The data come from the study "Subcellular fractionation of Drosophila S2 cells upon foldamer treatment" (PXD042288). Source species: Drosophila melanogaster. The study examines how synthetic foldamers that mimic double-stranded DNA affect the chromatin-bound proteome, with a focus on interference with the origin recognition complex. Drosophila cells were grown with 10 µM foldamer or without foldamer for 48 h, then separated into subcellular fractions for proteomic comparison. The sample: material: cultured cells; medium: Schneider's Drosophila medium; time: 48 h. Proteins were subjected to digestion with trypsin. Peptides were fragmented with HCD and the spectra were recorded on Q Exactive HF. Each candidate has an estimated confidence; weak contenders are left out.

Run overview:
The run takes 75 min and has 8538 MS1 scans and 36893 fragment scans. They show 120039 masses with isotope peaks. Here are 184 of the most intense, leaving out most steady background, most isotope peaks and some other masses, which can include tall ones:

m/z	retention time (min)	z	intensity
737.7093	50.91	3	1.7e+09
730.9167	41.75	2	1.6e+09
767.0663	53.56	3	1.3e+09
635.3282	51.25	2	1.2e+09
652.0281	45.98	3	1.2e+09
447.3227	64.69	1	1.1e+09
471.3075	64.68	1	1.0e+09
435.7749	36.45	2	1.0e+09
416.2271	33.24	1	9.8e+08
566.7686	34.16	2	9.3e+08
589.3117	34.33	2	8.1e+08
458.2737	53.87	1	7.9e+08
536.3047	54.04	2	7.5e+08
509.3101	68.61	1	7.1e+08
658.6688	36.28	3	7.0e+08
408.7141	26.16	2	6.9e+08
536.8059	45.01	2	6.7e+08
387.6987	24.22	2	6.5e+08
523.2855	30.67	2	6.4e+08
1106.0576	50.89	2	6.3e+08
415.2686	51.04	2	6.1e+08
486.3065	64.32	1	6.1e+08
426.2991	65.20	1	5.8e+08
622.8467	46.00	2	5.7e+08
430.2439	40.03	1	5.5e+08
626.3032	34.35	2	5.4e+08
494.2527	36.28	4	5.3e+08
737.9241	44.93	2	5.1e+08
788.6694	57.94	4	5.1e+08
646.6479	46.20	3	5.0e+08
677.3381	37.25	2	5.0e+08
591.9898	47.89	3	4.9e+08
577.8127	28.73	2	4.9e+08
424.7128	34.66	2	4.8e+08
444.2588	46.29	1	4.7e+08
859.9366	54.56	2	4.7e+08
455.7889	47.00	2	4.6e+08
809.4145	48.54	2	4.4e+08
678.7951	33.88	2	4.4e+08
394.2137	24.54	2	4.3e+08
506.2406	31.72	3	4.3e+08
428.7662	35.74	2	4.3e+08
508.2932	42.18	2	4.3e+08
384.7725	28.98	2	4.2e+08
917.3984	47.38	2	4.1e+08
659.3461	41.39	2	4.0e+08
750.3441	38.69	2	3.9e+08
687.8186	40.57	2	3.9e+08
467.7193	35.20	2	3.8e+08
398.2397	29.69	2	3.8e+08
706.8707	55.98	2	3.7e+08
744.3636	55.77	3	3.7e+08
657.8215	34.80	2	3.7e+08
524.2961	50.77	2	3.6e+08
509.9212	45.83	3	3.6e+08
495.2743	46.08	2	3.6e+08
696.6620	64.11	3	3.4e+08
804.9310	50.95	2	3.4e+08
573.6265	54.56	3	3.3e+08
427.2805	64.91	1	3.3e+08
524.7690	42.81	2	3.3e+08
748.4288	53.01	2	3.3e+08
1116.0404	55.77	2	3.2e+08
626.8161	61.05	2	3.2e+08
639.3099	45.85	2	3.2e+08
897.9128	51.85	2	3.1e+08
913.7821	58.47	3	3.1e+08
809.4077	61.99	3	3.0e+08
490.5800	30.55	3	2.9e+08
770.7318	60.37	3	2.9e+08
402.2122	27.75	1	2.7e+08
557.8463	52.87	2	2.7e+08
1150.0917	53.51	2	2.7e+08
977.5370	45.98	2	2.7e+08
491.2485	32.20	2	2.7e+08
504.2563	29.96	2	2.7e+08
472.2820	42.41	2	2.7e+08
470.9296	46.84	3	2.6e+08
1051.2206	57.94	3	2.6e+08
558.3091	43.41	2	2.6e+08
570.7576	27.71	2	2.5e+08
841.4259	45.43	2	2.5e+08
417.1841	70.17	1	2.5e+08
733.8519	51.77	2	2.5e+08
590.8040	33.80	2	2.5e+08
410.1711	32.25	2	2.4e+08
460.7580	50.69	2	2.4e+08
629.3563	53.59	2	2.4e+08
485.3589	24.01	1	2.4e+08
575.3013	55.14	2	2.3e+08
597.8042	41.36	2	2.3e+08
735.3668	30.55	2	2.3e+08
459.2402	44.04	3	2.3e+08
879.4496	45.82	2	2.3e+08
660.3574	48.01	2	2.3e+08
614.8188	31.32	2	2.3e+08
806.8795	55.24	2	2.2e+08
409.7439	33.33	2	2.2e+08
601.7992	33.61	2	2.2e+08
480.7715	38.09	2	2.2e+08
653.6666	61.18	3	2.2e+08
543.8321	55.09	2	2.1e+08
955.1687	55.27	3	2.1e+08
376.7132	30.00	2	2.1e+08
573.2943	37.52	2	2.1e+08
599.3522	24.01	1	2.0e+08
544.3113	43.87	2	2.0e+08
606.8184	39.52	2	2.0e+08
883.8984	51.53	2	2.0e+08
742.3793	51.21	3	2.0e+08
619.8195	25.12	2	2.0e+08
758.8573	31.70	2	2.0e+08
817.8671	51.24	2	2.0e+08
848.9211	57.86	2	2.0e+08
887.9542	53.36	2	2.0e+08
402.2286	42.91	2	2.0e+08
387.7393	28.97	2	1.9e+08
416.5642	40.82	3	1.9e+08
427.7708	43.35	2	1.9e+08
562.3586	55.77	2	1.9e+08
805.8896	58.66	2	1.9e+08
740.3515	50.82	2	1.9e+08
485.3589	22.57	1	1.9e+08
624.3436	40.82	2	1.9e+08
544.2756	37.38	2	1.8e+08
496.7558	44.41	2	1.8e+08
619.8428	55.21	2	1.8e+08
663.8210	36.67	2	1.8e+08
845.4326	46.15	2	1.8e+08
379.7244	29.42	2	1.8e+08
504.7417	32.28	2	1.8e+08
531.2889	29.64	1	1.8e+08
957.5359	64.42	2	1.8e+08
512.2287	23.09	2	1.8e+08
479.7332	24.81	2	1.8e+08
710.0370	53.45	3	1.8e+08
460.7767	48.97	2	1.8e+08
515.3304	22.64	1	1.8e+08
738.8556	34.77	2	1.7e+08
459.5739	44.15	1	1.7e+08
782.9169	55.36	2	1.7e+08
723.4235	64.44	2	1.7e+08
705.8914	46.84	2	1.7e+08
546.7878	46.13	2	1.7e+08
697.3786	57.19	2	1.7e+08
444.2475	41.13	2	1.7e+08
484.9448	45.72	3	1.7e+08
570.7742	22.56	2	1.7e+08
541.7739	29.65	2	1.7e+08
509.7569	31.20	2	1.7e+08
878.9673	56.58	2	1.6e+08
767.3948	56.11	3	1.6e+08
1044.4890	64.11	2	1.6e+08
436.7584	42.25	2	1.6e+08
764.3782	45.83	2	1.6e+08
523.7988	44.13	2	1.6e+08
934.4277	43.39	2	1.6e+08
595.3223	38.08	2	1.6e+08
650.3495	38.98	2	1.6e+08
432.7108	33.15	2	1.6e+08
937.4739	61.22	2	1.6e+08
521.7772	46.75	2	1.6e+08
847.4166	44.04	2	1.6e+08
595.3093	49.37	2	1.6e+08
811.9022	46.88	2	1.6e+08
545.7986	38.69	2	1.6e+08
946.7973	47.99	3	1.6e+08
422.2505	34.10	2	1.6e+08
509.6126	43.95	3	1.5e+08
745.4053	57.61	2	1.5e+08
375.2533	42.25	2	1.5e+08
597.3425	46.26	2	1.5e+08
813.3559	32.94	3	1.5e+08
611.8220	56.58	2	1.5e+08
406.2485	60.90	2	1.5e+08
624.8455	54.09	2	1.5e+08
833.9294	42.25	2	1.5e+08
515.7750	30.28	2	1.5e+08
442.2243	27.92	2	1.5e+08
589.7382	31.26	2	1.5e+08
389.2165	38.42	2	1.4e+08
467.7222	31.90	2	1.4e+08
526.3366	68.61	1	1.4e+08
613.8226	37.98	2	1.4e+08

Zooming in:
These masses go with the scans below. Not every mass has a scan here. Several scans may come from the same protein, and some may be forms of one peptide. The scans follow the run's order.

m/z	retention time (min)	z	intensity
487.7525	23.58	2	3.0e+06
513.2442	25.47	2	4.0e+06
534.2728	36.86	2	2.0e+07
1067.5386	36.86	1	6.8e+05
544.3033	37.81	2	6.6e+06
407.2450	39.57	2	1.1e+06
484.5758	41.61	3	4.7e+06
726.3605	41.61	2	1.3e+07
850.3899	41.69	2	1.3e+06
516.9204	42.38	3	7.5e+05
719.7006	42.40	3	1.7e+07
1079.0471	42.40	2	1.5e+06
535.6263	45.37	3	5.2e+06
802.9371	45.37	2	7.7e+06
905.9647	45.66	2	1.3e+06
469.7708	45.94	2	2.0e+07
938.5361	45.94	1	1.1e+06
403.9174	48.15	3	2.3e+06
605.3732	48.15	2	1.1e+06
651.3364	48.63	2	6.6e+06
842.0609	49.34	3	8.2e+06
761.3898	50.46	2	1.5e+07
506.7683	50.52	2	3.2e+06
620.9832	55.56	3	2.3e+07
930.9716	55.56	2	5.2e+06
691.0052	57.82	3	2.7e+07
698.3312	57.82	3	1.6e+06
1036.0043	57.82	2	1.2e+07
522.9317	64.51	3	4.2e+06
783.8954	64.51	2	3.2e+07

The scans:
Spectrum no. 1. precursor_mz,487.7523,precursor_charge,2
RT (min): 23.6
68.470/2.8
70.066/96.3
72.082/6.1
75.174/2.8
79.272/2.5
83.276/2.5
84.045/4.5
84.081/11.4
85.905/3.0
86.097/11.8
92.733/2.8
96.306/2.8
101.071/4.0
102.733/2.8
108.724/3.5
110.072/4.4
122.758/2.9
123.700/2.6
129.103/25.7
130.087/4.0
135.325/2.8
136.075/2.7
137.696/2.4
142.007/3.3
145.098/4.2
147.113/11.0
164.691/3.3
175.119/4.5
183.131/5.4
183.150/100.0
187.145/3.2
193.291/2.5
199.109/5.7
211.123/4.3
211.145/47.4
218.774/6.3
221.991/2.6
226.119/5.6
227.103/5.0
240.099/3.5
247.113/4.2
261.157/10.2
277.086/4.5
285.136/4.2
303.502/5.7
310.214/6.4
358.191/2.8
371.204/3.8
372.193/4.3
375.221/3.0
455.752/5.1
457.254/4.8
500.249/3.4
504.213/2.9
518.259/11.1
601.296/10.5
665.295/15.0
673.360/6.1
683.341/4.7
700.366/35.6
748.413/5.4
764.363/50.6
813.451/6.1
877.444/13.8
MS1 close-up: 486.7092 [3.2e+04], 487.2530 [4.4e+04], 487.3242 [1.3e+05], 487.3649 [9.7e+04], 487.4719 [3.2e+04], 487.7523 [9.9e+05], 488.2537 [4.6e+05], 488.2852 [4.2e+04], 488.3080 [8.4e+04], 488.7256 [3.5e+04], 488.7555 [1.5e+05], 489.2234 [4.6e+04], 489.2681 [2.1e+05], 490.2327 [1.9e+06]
Ranking:
1) PIVM[Oxidation]EQNK, very strong, 99%
Source protein: Exportin-1 (emb, Q9TVM2)
Labelled peaks: y1+ +K (147.113), y2+ +N (261.157), y4+ +EQ (518.259), y5+ +M[Oxidation] (665.295), y6+ +V (764.363), y7+ +I (877.444), b2+ +PI (211.145), b3+ +V (310.214), b4+ +M[Oxidation] (457.254), y1-H2O+ (129.103), y1-NH3+ (130.087), y3-H2O+ (371.204), y3-NH3+ (372.193), y4-H2O+ (500.249), y5-CH4SO+ (601.296), y6-CH4SO+ (700.366), y7-CH4SO+ (813.451), a2+ (183.150), p-CH4SO++ (455.752), internal VM[Oxidation] (247.113), internal M[Oxidation]E (277.086), internal VM[Oxidation]EQ (504.213), imm. P (70.066), imm. V (72.082), imm. E-H2O (84.045), imm. K-NH3 (84.081), imm. L/I (86.097), imm. Q (101.071)

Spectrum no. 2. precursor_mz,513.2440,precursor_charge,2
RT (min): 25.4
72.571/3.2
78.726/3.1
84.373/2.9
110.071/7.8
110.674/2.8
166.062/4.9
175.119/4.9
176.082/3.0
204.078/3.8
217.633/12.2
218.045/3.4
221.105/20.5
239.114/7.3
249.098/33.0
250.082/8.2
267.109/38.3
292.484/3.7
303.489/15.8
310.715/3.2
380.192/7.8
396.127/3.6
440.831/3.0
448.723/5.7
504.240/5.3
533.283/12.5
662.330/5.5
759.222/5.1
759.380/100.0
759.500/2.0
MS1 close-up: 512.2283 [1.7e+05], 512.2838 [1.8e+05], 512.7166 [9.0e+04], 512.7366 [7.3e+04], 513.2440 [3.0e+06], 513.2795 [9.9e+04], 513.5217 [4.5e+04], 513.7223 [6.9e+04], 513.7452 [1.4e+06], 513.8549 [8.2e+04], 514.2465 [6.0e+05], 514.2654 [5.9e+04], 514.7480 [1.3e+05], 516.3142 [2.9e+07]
Ranking:
1) EHPEAWTR, very strong, 99%
Source protein: Exportin-1 (emb, Q9TVM2)
Labelled peaks: y1+ +R (175.119), y4+ +AWT (533.283), y5+ +E (662.330), y6+ +P (759.380), y6++ (380.192), y7++ +H (448.723), b2+ +EH (267.109), b2-H2O+ (249.098), a2+ (239.114), p-H2O++ (504.240), imm. H (110.071)

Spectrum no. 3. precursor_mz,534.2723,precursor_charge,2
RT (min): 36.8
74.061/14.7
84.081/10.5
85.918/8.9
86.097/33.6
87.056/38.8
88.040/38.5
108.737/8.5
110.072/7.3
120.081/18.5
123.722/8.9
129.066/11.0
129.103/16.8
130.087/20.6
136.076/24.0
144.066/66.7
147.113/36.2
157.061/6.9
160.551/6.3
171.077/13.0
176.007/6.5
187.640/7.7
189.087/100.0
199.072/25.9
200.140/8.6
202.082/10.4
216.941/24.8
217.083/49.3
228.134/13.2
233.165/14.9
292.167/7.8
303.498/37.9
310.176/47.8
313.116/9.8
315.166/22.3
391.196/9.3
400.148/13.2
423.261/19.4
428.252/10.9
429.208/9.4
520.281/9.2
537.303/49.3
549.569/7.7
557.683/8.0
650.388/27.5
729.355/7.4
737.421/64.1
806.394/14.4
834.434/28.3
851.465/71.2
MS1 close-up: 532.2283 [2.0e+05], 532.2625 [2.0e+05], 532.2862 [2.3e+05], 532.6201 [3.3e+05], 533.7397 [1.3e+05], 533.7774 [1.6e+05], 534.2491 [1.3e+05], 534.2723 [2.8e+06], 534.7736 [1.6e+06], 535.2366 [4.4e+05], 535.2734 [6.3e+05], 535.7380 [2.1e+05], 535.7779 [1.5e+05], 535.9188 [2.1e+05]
Ranking:
1) DTNSINLYK, very strong, 99%
Source protein: Exportin-1 (emb, Q9TVM2)
Labelled peaks: y1+ +K (147.113), y2+ +Y (310.176), y3+ +L (423.261), y4+ +N (537.303), y5+ +I (650.388), y6+ +S (737.421), y7+ +N (851.465), b2+ +DT (217.083), y1-H2O+ (129.103), y1-NH3+ (130.087), y2-H2O+ (292.167), y4-NH3+ (520.281), y7-NH3+ (834.434), b2-H2O+ (199.072), b3-H2O+ (313.116), b4-H2O+ (400.148), a1+ (88.040), a2+ (189.087), internal IN-CO (200.140), internal NS (202.082), internal IN (228.134), internal NSI (315.166), internal NLY (391.196), internal SINL (428.252), internal NSIN (429.208), imm. T (74.061), imm. K-NH3 (84.081), imm. L/I (86.097), imm. N (87.056), imm. Y (136.076)

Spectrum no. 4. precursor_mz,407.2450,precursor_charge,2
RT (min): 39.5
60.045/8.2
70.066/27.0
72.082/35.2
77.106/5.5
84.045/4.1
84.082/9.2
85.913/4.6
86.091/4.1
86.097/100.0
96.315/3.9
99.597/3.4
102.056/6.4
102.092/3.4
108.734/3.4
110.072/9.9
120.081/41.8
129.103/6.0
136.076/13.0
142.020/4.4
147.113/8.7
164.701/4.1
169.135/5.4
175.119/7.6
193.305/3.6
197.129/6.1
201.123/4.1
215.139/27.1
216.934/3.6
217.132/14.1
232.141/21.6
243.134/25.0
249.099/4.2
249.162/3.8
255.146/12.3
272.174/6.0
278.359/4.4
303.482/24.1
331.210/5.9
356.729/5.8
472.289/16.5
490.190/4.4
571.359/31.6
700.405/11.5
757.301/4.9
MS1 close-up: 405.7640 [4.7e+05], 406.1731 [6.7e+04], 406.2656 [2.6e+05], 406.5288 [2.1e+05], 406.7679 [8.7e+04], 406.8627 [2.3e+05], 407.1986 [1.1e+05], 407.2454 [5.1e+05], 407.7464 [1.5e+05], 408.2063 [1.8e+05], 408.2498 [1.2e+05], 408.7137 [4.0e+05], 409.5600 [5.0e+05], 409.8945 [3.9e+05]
Ranking:
1) IEVSIPR, very strong, 98%
Source protein: Protein pelota (pelo, P48612)
Labelled peaks: y1+ +R (175.119), y2+ +P (272.174), y4+ +SI (472.289), y5+ +V (571.359), y6+ +E (700.405), b2+ +IE (243.134), y2-NH3+ (255.146), a2+ (215.139), internal SI (201.123), imm. S (60.045), imm. P (70.066), imm. V (72.082), imm. E-H2O (84.045), imm. L/I (86.097), imm. E (102.056)

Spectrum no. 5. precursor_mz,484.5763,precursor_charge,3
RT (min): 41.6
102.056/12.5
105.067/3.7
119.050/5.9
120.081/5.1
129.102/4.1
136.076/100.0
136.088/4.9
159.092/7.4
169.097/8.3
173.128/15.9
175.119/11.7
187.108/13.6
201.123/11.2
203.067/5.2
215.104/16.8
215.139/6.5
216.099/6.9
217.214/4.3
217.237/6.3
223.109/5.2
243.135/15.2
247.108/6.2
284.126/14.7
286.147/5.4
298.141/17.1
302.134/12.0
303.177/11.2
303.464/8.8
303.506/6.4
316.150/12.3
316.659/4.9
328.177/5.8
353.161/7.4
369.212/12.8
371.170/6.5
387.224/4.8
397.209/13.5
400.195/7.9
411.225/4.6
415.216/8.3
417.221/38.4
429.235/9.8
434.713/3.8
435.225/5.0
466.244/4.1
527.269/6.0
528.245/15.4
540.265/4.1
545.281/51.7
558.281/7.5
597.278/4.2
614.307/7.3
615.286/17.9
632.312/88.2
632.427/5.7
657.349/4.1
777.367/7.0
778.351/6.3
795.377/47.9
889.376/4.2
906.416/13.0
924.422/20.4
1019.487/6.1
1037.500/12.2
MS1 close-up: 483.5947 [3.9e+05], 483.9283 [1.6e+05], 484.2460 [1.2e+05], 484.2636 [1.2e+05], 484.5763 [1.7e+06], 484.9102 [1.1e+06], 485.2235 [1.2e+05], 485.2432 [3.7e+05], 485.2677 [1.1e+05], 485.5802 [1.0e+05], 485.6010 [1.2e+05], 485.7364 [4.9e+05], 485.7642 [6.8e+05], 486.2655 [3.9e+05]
Ranking:
1) VDSILEYSQNQR, very strong, 99%
Source protein: Exportin-1 (emb, Q9TVM2)
Labelled peaks: y1+ +R (175.119), y2+ +Q (303.177), y3+ +N (417.221), y4+ +Q (545.281), y5+ +S (632.312), y5++ (316.659), y6+ +Y (795.377), y7+ +E (924.422), y8+ +L (1037.500), b2+ +VD (215.104), b3+ +S (302.134), b4+ +I (415.216), b6+ +LE (657.349), y2-NH3+ (286.147), y3-NH3+ (400.195), y4-H2O+ (527.269), y5-H2O+ (614.307), y5-NH3+ (615.286), y6-H2O+ (777.367), y6-NH3+ (778.351), y7-H2O+ (906.416), y8-H2O+ (1019.487), b3-H2O+ (284.126), b4-H2O+ (397.209), a2+ (187.108), a4+ (387.224), internal SI-CO (173.128), internal SI (201.123), internal DS (203.067), internal LE-CO (215.139), internal SQ (216.099), internal LE (243.135), internal DSI-H2O (298.141), internal DSI (316.150), internal QNQ (371.170), internal DSIL (429.235), imm. E (102.056), imm. Y (136.076)

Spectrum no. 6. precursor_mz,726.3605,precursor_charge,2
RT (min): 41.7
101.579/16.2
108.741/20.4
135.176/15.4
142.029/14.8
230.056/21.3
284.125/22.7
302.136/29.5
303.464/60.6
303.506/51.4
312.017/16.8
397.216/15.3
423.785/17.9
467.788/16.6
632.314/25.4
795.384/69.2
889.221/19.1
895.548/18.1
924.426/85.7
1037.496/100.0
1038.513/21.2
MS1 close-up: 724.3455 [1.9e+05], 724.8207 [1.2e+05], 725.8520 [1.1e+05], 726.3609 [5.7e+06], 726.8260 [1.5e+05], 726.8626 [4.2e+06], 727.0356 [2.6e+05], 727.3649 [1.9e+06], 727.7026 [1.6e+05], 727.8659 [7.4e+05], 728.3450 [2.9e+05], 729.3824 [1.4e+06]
Same neutral mass as scan 5, at another charge and at about the same time. Shared peaks include that scan's b3+, y5+, y6+, y7+ and y8+.
Ranking:
1) VDSILEYSQNQR, strong, 90%
Source protein: Exportin-1 (emb, Q9TVM2)
Labelled peaks: y5+ (632.314), y6+ +Y (795.384), y7+ +E (924.426), y8+ +L (1037.496), b3+ +VDS (302.136), b3-H2O+ (284.125), b4-H2O+ (397.216)

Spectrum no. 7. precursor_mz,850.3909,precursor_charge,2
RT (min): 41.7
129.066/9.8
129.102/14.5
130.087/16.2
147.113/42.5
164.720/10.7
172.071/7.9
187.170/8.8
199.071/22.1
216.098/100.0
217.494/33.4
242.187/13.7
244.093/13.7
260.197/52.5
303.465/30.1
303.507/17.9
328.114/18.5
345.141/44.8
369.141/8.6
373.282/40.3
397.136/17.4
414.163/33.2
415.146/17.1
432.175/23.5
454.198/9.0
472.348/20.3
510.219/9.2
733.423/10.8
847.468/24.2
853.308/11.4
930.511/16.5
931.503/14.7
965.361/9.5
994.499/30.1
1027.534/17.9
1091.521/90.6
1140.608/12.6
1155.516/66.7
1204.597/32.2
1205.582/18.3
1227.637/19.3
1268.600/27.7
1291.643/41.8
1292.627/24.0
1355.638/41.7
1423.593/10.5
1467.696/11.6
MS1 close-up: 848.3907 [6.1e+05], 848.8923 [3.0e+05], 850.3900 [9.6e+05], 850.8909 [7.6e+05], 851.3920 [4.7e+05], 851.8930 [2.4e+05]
Ranking:
1) TNESLC[+58.0055]M[+15.9949]NNM[+15.9949]VILK, strong, 90%
Source protein: Exportin-1 (emb, Q9TVM2)
Labelled peaks: y1+ +K (147.113), y2+ +L (260.197), y3+ +I (373.282), y4+ +V (472.348), y6+ +NM[+15.9949] (733.423), y7+ +N (847.468), y8+ +M[+15.9949] (994.499), y9+ +C[+58.0055] (1155.516), y10+ +L (1268.600), y11+ +S (1355.638), b2+ +TN (216.098), b3+ +E (345.141), b4+ +S (432.175), b7+ +LC[+58.0055]M[+15.9949] (853.308), y1-H2O+ (129.102), y1-NH3+ (130.087), y2-H2O+ (242.187), y8-CH4SO+ (930.511), y9-CH4SO+ (1091.521), y11-CH4SO+ (1291.643), b2-NH3+ (199.071), b3-NH3+ (328.114), b4-H2O+ (414.163), b4-NH3+ (415.146), internal NE (244.093)

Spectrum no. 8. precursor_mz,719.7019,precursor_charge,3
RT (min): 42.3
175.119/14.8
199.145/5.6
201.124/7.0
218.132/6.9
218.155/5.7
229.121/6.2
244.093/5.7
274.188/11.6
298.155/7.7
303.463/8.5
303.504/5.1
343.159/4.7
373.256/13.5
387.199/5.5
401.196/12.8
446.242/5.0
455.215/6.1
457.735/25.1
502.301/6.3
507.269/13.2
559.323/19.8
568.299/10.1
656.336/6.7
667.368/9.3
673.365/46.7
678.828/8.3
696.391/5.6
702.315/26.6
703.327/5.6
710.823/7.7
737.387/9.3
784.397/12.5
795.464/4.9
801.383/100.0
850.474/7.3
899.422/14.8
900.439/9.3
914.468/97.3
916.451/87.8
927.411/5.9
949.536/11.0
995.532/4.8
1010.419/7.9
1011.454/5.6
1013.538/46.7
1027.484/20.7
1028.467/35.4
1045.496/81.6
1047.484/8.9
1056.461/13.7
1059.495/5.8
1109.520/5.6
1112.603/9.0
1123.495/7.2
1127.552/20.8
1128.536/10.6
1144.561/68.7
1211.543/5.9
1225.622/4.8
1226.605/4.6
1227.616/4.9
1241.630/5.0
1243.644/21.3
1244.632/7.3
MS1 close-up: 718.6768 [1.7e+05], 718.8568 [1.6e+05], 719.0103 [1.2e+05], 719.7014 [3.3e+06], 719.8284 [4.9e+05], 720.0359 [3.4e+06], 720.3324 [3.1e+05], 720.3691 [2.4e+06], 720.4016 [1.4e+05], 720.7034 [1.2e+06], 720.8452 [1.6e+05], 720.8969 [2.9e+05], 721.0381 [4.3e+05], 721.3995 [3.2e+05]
Ranking:
1) M[Oxidation]AKPEEVLVVENENGEVVR, very strong, 99%
Source protein: Exportin-1 (emb, Q9TVM2)
Labelled peaks: y1+ +R (175.119), y2+ +V (274.188), y3+ +V (373.256), y4+ +E (502.301), y5+ +G (559.323), y6+ +N (673.365), y8+ +NE (916.451), y9+ +E (1045.496), y10+ +V (1144.561), y11+ +V (1243.644), b6+ (702.315), b7+ +V (801.383), b7++ (401.196), b8+ +L (914.468), b8++ (457.735), b9+ +V (1013.538), b9++ (507.269), b10+ +V (1112.603), y6-NH3+ (656.336), y7-H2O+ (784.397), y8-NH3+ (899.422), y9-H2O+ (1027.484), y9-NH3+ (1028.467), y11-H2O+ (1225.622), y11-NH3+ (1226.605), b7-CH4SO+ (737.387), b8-CH4SO+ (850.474), b9-CH4SO+ (949.536), b9-H2O+ (995.532), internal VV (199.145), internal EV-CO (201.124), internal EV (229.121), internal EN (244.093), internal PEEV (455.215), internal PEEVL (568.299), internal PEEVLV (667.368), y11-NH3+ iso1 (1227.616)

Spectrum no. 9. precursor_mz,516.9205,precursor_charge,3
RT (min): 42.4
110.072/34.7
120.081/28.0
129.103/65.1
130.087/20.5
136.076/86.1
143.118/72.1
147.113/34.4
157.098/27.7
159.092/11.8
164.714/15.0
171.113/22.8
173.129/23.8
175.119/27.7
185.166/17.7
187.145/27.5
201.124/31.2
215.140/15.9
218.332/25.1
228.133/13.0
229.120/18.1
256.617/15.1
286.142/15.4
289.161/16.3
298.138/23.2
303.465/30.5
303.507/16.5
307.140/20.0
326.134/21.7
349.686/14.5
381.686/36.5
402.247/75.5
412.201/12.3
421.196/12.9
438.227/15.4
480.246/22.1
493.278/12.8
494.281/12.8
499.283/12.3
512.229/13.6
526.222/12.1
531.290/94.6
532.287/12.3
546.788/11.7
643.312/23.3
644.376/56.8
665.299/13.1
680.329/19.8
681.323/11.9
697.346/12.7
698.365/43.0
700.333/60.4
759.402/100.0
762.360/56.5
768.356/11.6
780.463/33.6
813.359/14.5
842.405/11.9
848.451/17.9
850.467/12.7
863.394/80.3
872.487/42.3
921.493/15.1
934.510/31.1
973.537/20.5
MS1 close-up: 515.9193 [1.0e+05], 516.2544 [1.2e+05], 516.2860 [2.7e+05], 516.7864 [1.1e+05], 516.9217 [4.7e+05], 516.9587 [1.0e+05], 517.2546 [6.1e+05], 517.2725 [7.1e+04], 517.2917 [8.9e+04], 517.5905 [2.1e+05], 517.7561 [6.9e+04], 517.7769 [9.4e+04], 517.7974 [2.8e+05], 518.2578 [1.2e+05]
Ranking:
1) M[Oxidation]GAYHTLDLELNR, very strong, 99%
Source protein: Protein pelota (pelo, P48612)
Labelled peaks: y1+ +R (175.119), y2+ +N (289.161), y3+ +L (402.247), y4+ +E (531.290), y5+ +L (644.376), y6+ +D (759.402), y7+ +L (872.487), y8+ +T (973.537), b5-CH4SO+ (512.229), imm. H (110.072), imm. Y (136.076)

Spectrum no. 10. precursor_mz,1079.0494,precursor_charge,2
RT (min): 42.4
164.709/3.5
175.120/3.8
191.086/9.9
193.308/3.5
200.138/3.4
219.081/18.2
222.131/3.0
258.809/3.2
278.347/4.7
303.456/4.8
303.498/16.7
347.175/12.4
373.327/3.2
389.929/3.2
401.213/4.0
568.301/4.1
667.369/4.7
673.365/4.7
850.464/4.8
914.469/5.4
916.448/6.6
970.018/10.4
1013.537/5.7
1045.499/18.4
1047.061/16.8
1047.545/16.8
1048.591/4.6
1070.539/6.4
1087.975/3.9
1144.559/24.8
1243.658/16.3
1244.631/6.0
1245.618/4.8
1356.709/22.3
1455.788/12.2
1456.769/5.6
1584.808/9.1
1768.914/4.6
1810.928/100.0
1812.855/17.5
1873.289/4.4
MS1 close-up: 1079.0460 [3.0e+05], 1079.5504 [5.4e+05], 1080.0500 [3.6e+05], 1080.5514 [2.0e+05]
The same neutral mass as scan 8, in a different charge state and at about the same time. The peaks in common include scan 8's b8+, b9+, y1+, y6+, y8+, y9+ and y10+.
Ranking:
1) M[Oxidation]AKPEEVLVVENENGEVVR, very strong, 99%
Source protein: Exportin-1 (emb, Q9TVM2)
Labelled peaks: y1+ +R (175.120), y6+ (673.365), y8+ +NE (916.448), y9+ +E (1045.499), y10+ +V (1144.559), y12+ +LV (1356.709), y13+ +V (1455.788), y14+ +E (1584.808), y16+ +PE (1810.928), y17++ +K (970.018), b2+ +M[Oxidation]A (219.081), b3+ +K (347.175), b8+ (914.469), b9+ +V (1013.537), a2+ (191.086), p-NH3++ (1070.539), internal AK (200.138), internal PEEVL (568.301), internal PEEVLV (667.369)

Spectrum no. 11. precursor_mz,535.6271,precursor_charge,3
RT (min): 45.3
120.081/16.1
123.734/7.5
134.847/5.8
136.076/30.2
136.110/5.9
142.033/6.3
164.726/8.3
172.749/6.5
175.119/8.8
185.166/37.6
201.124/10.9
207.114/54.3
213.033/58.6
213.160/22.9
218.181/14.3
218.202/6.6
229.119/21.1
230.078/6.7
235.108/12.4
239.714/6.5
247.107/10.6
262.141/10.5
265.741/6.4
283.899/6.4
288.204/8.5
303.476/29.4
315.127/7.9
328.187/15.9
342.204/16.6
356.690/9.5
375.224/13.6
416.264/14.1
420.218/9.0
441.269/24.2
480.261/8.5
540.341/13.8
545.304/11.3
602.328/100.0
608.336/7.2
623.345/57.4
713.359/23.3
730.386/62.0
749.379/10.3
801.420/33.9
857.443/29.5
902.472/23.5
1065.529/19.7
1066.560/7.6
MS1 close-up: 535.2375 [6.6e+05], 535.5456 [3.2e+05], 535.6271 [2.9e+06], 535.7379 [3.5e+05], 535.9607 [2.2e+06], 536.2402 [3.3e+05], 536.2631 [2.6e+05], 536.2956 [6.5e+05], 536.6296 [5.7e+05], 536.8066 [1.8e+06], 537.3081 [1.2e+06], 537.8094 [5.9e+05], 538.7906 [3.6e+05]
Ranking:
1) IVEVVYTAQGEQLR, very strong, 99%
Source protein: Exportin-1 (emb, Q9TVM2)
Labelled peaks: y1+ +R (175.119), y2+ +L (288.204), y3+ +Q (416.264), y4+ +E (545.304), y5+ +G (602.328), y6+ +Q (730.386), y7+ +A (801.420), y8+ +T (902.472), y9+ +Y (1065.529), b2+ +IV (213.160), b3+ +E (342.204), b4+ +V (441.269), b5+ +V (540.341), y6-NH3+ (713.359), y6-H2O++ (356.690), a2+ (185.166), internal VE-CO (201.124), internal VE (229.119), internal VEV (328.187), imm. Y (136.076)

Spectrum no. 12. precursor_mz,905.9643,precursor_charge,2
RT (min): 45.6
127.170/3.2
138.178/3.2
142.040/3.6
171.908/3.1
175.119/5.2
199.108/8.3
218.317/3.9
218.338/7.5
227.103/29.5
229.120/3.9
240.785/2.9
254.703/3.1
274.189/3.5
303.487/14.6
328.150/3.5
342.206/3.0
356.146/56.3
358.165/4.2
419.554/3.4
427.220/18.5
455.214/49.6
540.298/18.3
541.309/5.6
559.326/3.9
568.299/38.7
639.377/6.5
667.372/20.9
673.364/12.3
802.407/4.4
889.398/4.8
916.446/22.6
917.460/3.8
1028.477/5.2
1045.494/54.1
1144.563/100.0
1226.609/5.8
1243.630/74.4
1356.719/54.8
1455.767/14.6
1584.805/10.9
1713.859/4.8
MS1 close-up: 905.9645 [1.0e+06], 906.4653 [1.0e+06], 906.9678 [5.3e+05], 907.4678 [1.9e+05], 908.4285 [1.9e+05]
Against scan 8, this peptide measures about 346.17 Da lighter. The peaks in common include that scan's y1+, y2+, y5+, y6+, y8+, y9+, y10+ and y11+. Moved by the same mass: that scan's b6+ to 356.146 (b3+ here), b7+ to 455.214 (b4+ here), b8+ to 568.299 (b5+ here), b9+ to 667.372 (b6+ here).
Ranking:
1) PEEVLVVENENGEVVR, very strong, 99%
Source protein: Exportin-1 (emb, Q9TVM2)
Labelled peaks: y1+ +R (175.119), y2+ +V (274.189), y5+ +GEV (559.326), y6+ +N (673.364), y7+ +E (802.407), y8+ +N (916.446), y9+ +E (1045.494), y10+ +V (1144.563), y11+ +V (1243.630), y12+ +L (1356.719), y15+ +EEV (1713.859), b2+ +PE (227.103), b3+ +E (356.146), b4+ +V (455.214), b5+ +L (568.299), b6+ +V (667.372), y5-H2O+ (541.309), y9-NH3+ (1028.477), y11-NH3+ (1226.609), a2+ (199.108), a3+ (328.150), a4+ (427.220), a6+ (639.377), internal EV (229.120)

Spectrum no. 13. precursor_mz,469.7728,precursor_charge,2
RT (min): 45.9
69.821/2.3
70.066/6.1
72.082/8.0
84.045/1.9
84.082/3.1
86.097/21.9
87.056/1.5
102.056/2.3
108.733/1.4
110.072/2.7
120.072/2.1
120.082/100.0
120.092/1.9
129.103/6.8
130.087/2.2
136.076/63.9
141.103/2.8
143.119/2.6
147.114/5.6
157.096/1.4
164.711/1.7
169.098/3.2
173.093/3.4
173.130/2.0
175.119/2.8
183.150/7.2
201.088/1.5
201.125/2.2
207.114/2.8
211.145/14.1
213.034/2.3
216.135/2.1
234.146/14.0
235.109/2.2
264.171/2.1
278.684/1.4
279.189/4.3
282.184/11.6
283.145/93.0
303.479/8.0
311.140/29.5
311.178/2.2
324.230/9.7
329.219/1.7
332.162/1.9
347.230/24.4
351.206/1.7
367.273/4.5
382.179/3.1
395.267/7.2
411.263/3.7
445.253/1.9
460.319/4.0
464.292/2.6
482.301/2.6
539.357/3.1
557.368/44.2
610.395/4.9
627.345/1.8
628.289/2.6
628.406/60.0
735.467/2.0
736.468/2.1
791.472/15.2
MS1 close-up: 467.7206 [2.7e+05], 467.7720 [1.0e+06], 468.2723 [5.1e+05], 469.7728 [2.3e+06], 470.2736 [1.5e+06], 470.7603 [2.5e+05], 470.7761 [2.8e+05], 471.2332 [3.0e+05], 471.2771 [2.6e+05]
Ranking:
1) FYAPILSK, very strong, 99%
Source protein: Exportin-1 (emb, Q9TVM2)
Labelled peaks: y1+ +K (147.114), y2+ +S (234.146), y3+ +L (347.230), y4+ +I (460.319), y5+ +P (557.368), y5++ (279.189), y6+ +A (628.406), y7+ +Y (791.472), b2+ +FY (311.140), b3+ +A (382.179), y1-H2O+ (129.103), y1-NH3+ (130.087), y2-H2O+ (216.135), y3-H2O+ (329.219), y5-H2O+ (539.357), y6-H2O+ (610.395), a2+ (283.145), internal AP-CO (141.103), internal AP (169.098), internal LS-CO (173.130), internal PI-CO (183.150), internal LS (201.125), internal YA-CO (207.114), internal PI (211.145), internal YA (235.109), internal API (282.184), internal PIL (324.230), internal YAP (332.162), internal APIL (395.267), internal PILS (411.263), imm. P (70.066), imm. K-NH3 (84.082), imm. L/I (86.097), imm. F (120.082), imm. Y (136.076)

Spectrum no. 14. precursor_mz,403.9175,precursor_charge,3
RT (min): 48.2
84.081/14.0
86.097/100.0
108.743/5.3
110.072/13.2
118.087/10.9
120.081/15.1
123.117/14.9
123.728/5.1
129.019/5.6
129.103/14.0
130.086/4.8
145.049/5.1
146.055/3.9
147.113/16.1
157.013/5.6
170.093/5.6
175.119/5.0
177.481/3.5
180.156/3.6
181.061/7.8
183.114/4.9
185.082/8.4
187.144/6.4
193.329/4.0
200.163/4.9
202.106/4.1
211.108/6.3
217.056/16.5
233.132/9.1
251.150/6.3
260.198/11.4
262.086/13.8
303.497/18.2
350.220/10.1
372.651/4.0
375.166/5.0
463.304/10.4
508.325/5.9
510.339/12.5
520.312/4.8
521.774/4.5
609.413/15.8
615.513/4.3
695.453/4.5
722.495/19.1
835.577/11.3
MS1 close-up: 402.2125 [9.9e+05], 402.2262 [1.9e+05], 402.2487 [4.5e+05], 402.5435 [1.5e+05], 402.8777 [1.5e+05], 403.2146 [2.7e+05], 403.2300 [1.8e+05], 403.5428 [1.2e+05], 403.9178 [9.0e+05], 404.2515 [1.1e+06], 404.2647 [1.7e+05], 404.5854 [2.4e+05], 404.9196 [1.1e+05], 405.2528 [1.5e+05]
Ranking:
1) LNM[Oxidation]ILVHILK, very strong, 99%
Source protein: Exportin-1 (emb, Q9TVM2)
Labelled peaks: y1+ +K (147.113), y2+ +L (260.198), y3++ +I (187.144), y4+ +H (510.339), y5+ +V (609.413), y6+ +L (722.495), y7+ +I (835.577), b3+ +LNM[Oxidation] (375.166), y1-H2O+ (129.103), y1-NH3+ (130.086), b2-NH3+ (211.108), internal HI (251.150), internal NM[Oxidation] (262.086), internal LVH (350.220), internal ILVH (463.304), imm. K-NH3 (84.081), imm. L/I (86.097), imm. H (110.072)

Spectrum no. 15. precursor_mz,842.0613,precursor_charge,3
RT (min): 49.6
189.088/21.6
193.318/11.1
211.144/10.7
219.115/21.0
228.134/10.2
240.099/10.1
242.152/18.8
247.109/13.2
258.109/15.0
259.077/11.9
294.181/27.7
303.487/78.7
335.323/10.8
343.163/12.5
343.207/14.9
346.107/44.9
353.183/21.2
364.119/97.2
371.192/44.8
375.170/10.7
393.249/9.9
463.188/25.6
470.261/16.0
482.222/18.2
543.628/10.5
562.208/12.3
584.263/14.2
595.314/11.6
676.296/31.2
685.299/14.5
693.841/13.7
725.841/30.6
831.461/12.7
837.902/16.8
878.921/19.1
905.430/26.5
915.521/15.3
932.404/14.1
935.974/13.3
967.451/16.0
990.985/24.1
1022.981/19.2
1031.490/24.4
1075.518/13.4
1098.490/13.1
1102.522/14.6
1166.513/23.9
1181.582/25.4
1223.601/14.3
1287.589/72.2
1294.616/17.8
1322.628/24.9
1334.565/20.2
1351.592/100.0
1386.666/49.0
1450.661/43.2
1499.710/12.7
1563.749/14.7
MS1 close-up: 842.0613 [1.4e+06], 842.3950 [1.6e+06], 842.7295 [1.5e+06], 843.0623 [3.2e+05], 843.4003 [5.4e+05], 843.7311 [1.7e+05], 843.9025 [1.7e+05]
Ranking:
1) DTM[Oxidation]VQLEQIVGQNMNM[Dioxidation]NHVFK, very weak, 25%
2) DTM[Oxidation]VQLEQIVGQNM[Dioxidation]NMNHVFK, very weak, 15%
Source protein: Exportin-1 (emb, Q9TVM2), if the peptide is right
Labelled peaks, taking the likeliest candidate: y2+ +FK (294.181), y3+ +V (393.249), y9+ (1166.513), y11+ +GQ (1351.592), y11++ (676.296), y12+ +V (1450.661), y12++ (725.841), y13+ +I (1563.749), y16++ +LEQ (967.451), y17++ +Q (1031.490), b3+ +DTM[Oxidation] (364.119), b4+ +V (463.188), y11-NH3+ (1334.565), y14-NH3++ (837.902), y17-NH3++ (1022.981), b3-H2O+ (346.107), a2+ (189.088), internal M[Oxidation]V-CO (219.115), internal VQ (228.134), internal EQ-H2O (240.099), internal QL (242.152), internal M[Oxidation]V (247.109), internal EQ (258.109), internal QLE-H2O (353.183), internal QLE (371.192), internal M[Oxidation]VQ (375.170), internal VQLE (470.261)

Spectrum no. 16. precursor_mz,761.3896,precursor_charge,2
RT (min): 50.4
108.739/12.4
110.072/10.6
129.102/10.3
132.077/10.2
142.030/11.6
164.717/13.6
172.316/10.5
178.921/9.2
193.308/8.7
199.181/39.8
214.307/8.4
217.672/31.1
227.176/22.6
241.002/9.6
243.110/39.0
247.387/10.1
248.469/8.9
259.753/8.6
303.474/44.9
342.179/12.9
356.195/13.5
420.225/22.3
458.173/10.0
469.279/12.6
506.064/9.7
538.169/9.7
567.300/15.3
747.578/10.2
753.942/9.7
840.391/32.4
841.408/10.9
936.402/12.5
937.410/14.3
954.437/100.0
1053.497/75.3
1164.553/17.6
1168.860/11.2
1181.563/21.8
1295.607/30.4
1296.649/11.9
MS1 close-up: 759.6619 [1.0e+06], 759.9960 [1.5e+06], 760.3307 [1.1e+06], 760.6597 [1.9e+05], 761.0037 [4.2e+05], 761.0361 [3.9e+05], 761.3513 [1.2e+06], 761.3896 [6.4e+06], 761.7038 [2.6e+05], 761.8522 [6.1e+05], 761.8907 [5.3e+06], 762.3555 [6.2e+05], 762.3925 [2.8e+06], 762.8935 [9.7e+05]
Ranking:
1) LLNQVNGSEFSWK, very strong, 99%
Source protein: Exportin-1 (emb, Q9TVM2)
Labelled peaks: y3+ +SWK (420.225), y4+ +F (567.300), y7+ +GSE (840.391), y8+ +N (954.437), y9+ +V (1053.497), y10+ +Q (1181.563), y11+ +N (1295.607), b2+ +LL (227.176), b4+ +NQ (469.279), y1-H2O+ (129.102), y8-NH3+ (937.410), a2+ (199.181), internal NQ (243.110), internal NQV (342.179), internal LNQ (356.195)

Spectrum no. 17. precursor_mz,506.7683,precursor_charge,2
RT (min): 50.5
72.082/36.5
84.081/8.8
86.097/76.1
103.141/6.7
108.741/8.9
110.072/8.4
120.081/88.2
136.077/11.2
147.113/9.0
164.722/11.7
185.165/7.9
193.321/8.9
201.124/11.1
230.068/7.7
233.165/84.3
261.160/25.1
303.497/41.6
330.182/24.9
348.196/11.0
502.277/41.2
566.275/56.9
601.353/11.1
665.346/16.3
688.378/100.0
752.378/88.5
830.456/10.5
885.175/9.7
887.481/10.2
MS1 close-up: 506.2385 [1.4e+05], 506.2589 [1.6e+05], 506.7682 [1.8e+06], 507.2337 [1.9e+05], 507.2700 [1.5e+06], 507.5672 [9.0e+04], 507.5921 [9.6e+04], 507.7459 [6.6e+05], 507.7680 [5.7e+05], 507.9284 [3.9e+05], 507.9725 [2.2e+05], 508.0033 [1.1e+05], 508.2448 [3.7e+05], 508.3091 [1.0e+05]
Ranking:
1) FLSVPM[Oxidation]FR, strong, 90%
Source protein: Exportin-1 (emb, Q9TVM2)
Labelled peaks: y4+ (566.275), y5+ +V (665.346), y6+ +S (752.378), b2+ +FL (261.160), b3+ +S (348.196), y4-CH4SO+ (502.277), y6-CH4SO+ (688.378), b3-H2O+ (330.182), a2+ (233.165), internal LS (201.124), imm. V (72.082), imm. L/I (86.097), imm. F (120.081)

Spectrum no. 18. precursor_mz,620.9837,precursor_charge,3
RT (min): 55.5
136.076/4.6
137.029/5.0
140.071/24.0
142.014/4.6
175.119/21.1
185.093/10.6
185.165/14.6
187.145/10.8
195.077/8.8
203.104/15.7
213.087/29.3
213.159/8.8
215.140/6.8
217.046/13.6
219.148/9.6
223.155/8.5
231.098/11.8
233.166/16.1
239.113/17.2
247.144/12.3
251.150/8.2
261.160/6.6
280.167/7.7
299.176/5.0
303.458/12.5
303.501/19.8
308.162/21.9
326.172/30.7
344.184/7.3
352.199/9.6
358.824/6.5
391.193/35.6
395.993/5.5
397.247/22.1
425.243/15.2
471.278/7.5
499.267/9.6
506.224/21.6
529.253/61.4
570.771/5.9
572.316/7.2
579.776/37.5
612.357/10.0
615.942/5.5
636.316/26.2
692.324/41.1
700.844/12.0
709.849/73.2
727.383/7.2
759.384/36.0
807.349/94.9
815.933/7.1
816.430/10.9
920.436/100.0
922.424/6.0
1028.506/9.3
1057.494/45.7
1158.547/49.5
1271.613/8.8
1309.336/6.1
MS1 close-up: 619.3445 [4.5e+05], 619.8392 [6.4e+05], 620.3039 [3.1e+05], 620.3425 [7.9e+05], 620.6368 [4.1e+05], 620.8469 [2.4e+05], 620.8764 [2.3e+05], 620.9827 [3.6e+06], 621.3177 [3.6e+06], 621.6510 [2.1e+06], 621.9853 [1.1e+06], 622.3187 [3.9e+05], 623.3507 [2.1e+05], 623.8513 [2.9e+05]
Ranking:
1) ETLVFLTHLDSVDTDR, very strong, 99%
Source protein: Exportin-1 (emb, Q9TVM2)
Labelled peaks: y1+ +R (175.119), y3+ +TD (391.193), y4+ +D (506.224), y6+ +SV (692.324), y7+ +D (807.349), y8+ +L (920.436), y9+ +H (1057.494), y9++ (529.253), y10+ +T (1158.547), y10++ (579.776), y11+ +L (1271.613), y11++ (636.316), y12++ +F (709.849), y13++ +V (759.384), y14++ +L (815.933), b2+ +ET (231.098), b3+ +L (344.184), y10-H2O++ (570.771), y12-H2O++ (700.844), b2-H2O+ (213.087), b3-H2O+ (326.172), b4-H2O+ (425.243), b5-H2O+ (572.316), a2+ (203.104), internal LV-CO (185.165), internal TL-CO (187.145), internal LV (213.159), internal TL (215.140), internal VF-CO (219.148), internal HL-CO (223.155), internal FL-CO (233.166), internal TH (239.113), internal VF (247.144), internal HL (251.150), internal FL (261.160), internal LTH (352.199), internal FLTH (499.267), y14++ iso1 (816.430)

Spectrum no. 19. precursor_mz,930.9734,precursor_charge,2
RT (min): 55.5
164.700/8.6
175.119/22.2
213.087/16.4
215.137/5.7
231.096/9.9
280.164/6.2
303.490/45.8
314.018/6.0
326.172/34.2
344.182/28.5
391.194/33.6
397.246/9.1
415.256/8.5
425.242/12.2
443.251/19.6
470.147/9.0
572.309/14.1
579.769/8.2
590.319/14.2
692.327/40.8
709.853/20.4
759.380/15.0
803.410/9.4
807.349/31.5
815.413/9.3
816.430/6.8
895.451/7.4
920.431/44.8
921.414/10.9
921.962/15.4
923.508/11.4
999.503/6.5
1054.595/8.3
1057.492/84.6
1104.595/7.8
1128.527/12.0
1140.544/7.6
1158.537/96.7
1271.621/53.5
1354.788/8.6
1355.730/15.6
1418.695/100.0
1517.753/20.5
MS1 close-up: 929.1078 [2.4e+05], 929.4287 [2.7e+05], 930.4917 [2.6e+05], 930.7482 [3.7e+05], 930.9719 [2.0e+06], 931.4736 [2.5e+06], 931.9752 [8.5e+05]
The same neutral mass as scan 18, in a different charge state and at about the same time. Recurring here: scan 18's y7+, y8+, y9+, y10+, y10++, y11+, y12++ and y13++.
Ranking:
1) ETLVFLTHLDSVDTDR, very strong, 99%
Source protein: Exportin-1 (emb, Q9TVM2)
Labelled peaks: y1+ +R (175.119), y3+ +TD (391.194), y6+ +SVD (692.327), y7+ +D (807.349), y8+ +L (920.431), y9+ +H (1057.492), y10+ +T (1158.537), y10++ (579.769), y11+ +L (1271.621), y12+ +F (1418.695), y12++ (709.853), y13+ +V (1517.753), y13++ (759.380), b2+ +ET (231.096), b3+ +L (344.182), b4+ +V (443.251), b5+ +F (590.319), b9+ (1054.595), b12+ +DSV (1355.730), y10-H2O+ (1140.544), b2-H2O+ (213.087), b3-H2O+ (326.172), b4-H2O+ (425.242), b5-H2O+ (572.309), b8-H2O+ (923.508), a4+ (415.256), p-H2O++ (921.962)

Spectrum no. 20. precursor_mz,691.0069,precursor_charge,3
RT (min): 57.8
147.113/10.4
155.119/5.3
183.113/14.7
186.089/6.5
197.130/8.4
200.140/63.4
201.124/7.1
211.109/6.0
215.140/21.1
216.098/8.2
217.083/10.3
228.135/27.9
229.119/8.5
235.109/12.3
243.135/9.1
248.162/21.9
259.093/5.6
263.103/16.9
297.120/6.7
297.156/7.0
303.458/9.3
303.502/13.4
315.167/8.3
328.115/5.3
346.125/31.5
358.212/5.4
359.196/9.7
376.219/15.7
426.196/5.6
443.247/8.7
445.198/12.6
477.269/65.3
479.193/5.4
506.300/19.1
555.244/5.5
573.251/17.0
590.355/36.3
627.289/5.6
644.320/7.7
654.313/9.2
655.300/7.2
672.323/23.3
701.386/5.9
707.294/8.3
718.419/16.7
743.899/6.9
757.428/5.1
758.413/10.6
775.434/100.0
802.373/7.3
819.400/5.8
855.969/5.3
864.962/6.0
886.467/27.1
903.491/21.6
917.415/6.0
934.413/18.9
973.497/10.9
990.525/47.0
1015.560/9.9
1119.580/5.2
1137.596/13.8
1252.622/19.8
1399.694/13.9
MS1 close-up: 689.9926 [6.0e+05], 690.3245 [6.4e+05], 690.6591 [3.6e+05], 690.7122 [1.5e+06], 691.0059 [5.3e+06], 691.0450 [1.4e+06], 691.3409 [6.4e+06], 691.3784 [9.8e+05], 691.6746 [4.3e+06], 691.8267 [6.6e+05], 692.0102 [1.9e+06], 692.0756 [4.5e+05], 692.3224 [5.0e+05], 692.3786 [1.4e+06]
Ranking:
1) NLSEEVFDFSQGQITQTK, very strong, 99%
Source protein: Exportin-1 (emb, Q9TVM2)
Labelled peaks: y1+ +K (147.113), y2+ +T (248.162), y3+ +Q (376.219), y4+ +T (477.269), y5+ +I (590.355), y6+ +Q (718.419), y7+ +G (775.434), y8+ +Q (903.491), y9+ +S (990.525), y10+ +F (1137.596), y11+ +D (1252.622), y12+ +F (1399.694), b2+ +NL (228.135), b3+ +S (315.167), b5+ +EE (573.251), b6+ +V (672.323), b7+ +F (819.400), b8+ +D (934.413), y3-H2O+ (358.212), y3-NH3+ (359.196), y6-NH3+ (701.386), y7-H2O+ (757.428), y7-NH3+ (758.413), y8-NH3+ (886.467), y8-H2O++ (443.247), y9-NH3+ (973.497), y10-H2O+ (1119.580), b2-NH3+ (211.109), b3-H2O+ (297.156), b4-H2O+ (426.196), b5-H2O+ (555.244), b6-H2O+ (654.313), b6-NH3+ (655.300), b7-NH3+ (802.373), a2+ (200.140), internal LS-H2O (183.113), internal QG (186.089), internal IT-H2O (197.130), internal LS (201.124), internal IT (215.140), internal SQ (216.098), internal SE (217.083), internal EV (229.119), internal FS (235.109), internal EE (259.093), internal FD (263.103), internal SEE-H2O (328.115), internal SEE (346.125), internal SEEV (445.198)

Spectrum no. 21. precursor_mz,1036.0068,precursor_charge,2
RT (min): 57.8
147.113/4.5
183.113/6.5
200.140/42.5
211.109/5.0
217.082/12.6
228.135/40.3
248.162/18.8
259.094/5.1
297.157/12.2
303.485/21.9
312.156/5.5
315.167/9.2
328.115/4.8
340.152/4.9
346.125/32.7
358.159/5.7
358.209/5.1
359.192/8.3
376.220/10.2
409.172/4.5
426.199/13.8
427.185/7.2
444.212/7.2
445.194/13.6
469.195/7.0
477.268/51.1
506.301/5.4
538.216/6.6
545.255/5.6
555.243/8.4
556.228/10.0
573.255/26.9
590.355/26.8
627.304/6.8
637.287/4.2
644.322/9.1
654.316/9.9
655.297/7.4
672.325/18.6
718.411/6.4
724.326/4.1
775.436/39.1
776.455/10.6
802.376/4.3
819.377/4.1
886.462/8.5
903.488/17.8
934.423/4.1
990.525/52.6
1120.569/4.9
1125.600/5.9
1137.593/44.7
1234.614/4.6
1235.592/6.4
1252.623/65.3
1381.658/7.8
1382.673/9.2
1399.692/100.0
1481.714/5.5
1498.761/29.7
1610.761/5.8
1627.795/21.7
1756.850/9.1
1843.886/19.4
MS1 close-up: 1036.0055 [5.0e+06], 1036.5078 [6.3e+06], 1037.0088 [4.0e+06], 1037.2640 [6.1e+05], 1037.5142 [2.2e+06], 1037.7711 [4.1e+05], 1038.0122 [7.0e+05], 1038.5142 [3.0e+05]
The same neutral mass as scan 20, in a different charge state and at about the same time. Shared peaks include scan 20's y5+, y6+, y7+, y8+, y9+, y10+, y11+ and y12+.
Ranking:
1) NLSEEVFDFSQGQITQTK, very strong, 99%
Source protein: Exportin-1 (emb, Q9TVM2)
Labelled peaks: y1+ +K (147.113), y2+ +T (248.162), y3+ +Q (376.220), y4+ +T (477.268), y5+ +I (590.355), y6+ +Q (718.411), y7+ +G (775.436), y8+ +Q (903.488), y9+ +S (990.525), y10+ +F (1137.593), y11+ +D (1252.623), y12+ +F (1399.692), y13+ +V (1498.761), y14+ +E (1627.795), y15+ +E (1756.850), y16+ +S (1843.886), b2+ +NL (228.135), b3+ +S (315.167), b4+ +E (444.212), b5+ +E (573.255), b6+ +V (672.325), b8+ +FD (934.423), y3-H2O+ (358.209), y3-NH3+ (359.192), y8-NH3+ (886.462), y10-NH3+ (1120.569), y11-H2O+ (1234.614), y11-NH3+ (1235.592), y12-NH3+ (1382.673), y13-NH3+ (1481.714), y14-NH3+ (1610.761), b2-NH3+ (211.109), b3-H2O+ (297.157), b4-H2O+ (426.199), b4-NH3+ (427.185), b5-H2O+ (555.243), b5-NH3+ (556.228), b6-H2O+ (654.316), b6-NH3+ (655.297), b7-NH3+ (802.376), a2+ (200.140), a5+ (545.255), internal SE (217.082), internal EE (259.094), internal SEE-H2O (328.115), internal SEE (346.125), internal SEEV (445.194)

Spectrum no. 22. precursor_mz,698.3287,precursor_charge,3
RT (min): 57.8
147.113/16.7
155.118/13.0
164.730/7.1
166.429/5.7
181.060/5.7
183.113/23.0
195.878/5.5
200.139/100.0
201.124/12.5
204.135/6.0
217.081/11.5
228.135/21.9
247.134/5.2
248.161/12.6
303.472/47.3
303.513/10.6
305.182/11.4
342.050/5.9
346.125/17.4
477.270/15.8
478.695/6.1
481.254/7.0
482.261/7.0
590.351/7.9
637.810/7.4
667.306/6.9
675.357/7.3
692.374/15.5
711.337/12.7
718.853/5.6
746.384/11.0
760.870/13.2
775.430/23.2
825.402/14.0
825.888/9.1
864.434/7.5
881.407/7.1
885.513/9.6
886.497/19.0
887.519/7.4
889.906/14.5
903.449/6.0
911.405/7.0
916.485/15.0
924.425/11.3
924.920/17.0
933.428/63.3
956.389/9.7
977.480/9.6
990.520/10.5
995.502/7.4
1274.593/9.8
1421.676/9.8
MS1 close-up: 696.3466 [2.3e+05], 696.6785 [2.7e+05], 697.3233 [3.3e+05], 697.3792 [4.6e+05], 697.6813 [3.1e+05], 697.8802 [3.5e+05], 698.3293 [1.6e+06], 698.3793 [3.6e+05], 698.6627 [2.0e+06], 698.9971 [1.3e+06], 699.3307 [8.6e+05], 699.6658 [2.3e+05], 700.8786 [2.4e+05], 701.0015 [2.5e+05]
Against scan 21, this peptide measures about 21.97 Da heavier. The peaks in common include that scan's b2+, y1+, y2+, y4+, y5+, y7+ and y9+. Moved by the same mass: scan 21's b8+ to 956.389, y11+ to 1274.593, y12+ to 1421.676.
Ranking:
1) NLSEEVFDFSQGQITQTK with a sodium ion in place of a proton (+21.982 Da) (unlocalised), strong, 90%
Source protein: Exportin-1 (emb, Q9TVM2)
Labelled peaks: y1+ +K (147.113), y2+ +T (248.161), y4+ +TQ (477.270), y5+ +I (590.351), y7+ +GQ (775.430), y9+ +SQ (990.520), y11+ +D[Cation:Na]F (1274.593), y11++ (637.810), y12+ +F (1421.676), y12++ (711.337), y13++ +V (760.870), y14++ +E (825.402), y15++ +E (889.906), y16++ +S (933.428), b2+ +NL (228.135), b8+ (956.389), y15-NH3++ (881.407), y16-H2O++ (924.425), y16-NH3++ (924.920), a2+ (200.139), internal LS-H2O (183.113), internal LS (201.124), internal SE (217.081), internal SEE (346.125)

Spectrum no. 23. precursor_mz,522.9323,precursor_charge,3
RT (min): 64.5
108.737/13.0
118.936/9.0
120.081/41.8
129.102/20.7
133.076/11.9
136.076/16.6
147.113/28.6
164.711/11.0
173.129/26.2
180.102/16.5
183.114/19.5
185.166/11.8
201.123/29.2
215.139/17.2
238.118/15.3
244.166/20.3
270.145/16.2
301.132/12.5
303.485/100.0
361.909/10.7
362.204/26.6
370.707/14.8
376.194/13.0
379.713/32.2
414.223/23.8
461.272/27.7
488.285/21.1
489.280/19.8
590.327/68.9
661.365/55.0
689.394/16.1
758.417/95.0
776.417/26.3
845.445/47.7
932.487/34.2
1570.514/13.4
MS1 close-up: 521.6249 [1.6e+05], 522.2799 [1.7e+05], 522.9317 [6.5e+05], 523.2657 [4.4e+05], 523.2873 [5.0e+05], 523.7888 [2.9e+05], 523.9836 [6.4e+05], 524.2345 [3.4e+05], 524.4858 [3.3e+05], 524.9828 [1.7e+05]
Ranking:
1) NWETFISDIVGASK, strong, 90%
Source protein: Exportin-1 (emb, Q9TVM2)
Labelled peaks: y1+ +K (147.113), y4+ +GAS (362.204), y5+ +V (461.272), y8+ +SDI (776.417), b2+ +NW (301.132), y1-H2O+ (129.102), imm. F (120.081)
Probably mixed in: LSSPATLNSR/2 at m/z 523.29, with b2+ (201.123), y3+ (376.194), y4+ (489.280), y5+ (590.327), y6+ (661.365), y7+ (758.417), y8+ (845.445), y9+ (932.487)

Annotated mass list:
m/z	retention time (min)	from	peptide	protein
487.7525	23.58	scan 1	PIVM[Oxidation]EQNK	emb
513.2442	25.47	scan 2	EHPEAWTR	emb
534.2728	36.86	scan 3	DTNSINLYK	emb
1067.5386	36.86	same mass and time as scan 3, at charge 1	DTNSINLYK	emb
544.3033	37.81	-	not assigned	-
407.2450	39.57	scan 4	IEVSIPR	pelo
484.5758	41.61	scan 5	VDSILEYSQNQR	emb
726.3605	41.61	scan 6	VDSILEYSQNQR	emb
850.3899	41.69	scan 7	TNESLC[+58.0055]M[+15.9949]NNM[+15.9949]VILK	emb
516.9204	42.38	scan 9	M[Oxidation]GAYHTLDLELNR	pelo
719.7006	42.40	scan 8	M[Oxidation]AKPEEVLVVENENGEVVR	emb
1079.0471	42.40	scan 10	M[Oxidation]AKPEEVLVVENENGEVVR	emb
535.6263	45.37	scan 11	IVEVVYTAQGEQLR	emb
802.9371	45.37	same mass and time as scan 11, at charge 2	IVEVVYTAQGEQLR	emb
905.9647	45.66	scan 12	PEEVLVVENENGEVVR	emb
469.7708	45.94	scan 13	FYAPILSK	emb
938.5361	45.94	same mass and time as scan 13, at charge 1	FYAPILSK	emb
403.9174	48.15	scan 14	LNM[Oxidation]ILVHILK	emb
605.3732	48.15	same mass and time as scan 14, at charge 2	LNM[Oxidation]ILVHILK	emb
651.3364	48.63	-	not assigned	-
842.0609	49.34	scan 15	DTM[Oxidation]VQLEQIVGQNMNM[Dioxidation]NHVFK (only a guess)	emb, if the peptide is right
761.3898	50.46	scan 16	LLNQVNGSEFSWK	emb
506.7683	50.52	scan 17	FLSVPM[Oxidation]FR	emb
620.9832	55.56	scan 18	ETLVFLTHLDSVDTDR	emb
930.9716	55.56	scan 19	ETLVFLTHLDSVDTDR	emb
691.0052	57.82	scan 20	NLSEEVFDFSQGQITQTK	emb
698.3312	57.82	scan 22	NLSEEVFDFSQGQITQTK with a sodium ion in place of a proton (+21.982 Da) (unlocalised)	emb
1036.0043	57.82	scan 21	NLSEEVFDFSQGQITQTK	emb
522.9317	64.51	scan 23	NWETFISDIVGASK	emb
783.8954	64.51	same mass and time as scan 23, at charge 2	NWETFISDIVGASK	emb

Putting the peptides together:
- Scans 1, 2, 3, 5, 6, 7, 8, 10, 11, 12, 13, 14, 16, 17, 18, 19, 20, 21, 22 and 23: 15 peptides of Exportin-1 (emb, Q9TVM2). These scans cover residues 28-41, 52-71, 114-121, 127-136, 142-187, 251-258, 400-407, 416-434, 439-447, 451-466 and 472-484 of its 1063 residues. Scan 15 may belong here too.
- Scans 4 and 9: 2 peptides of Protein pelota (pelo, P48612). These scans cover residues 96-108 and 163-169 of its 395 residues.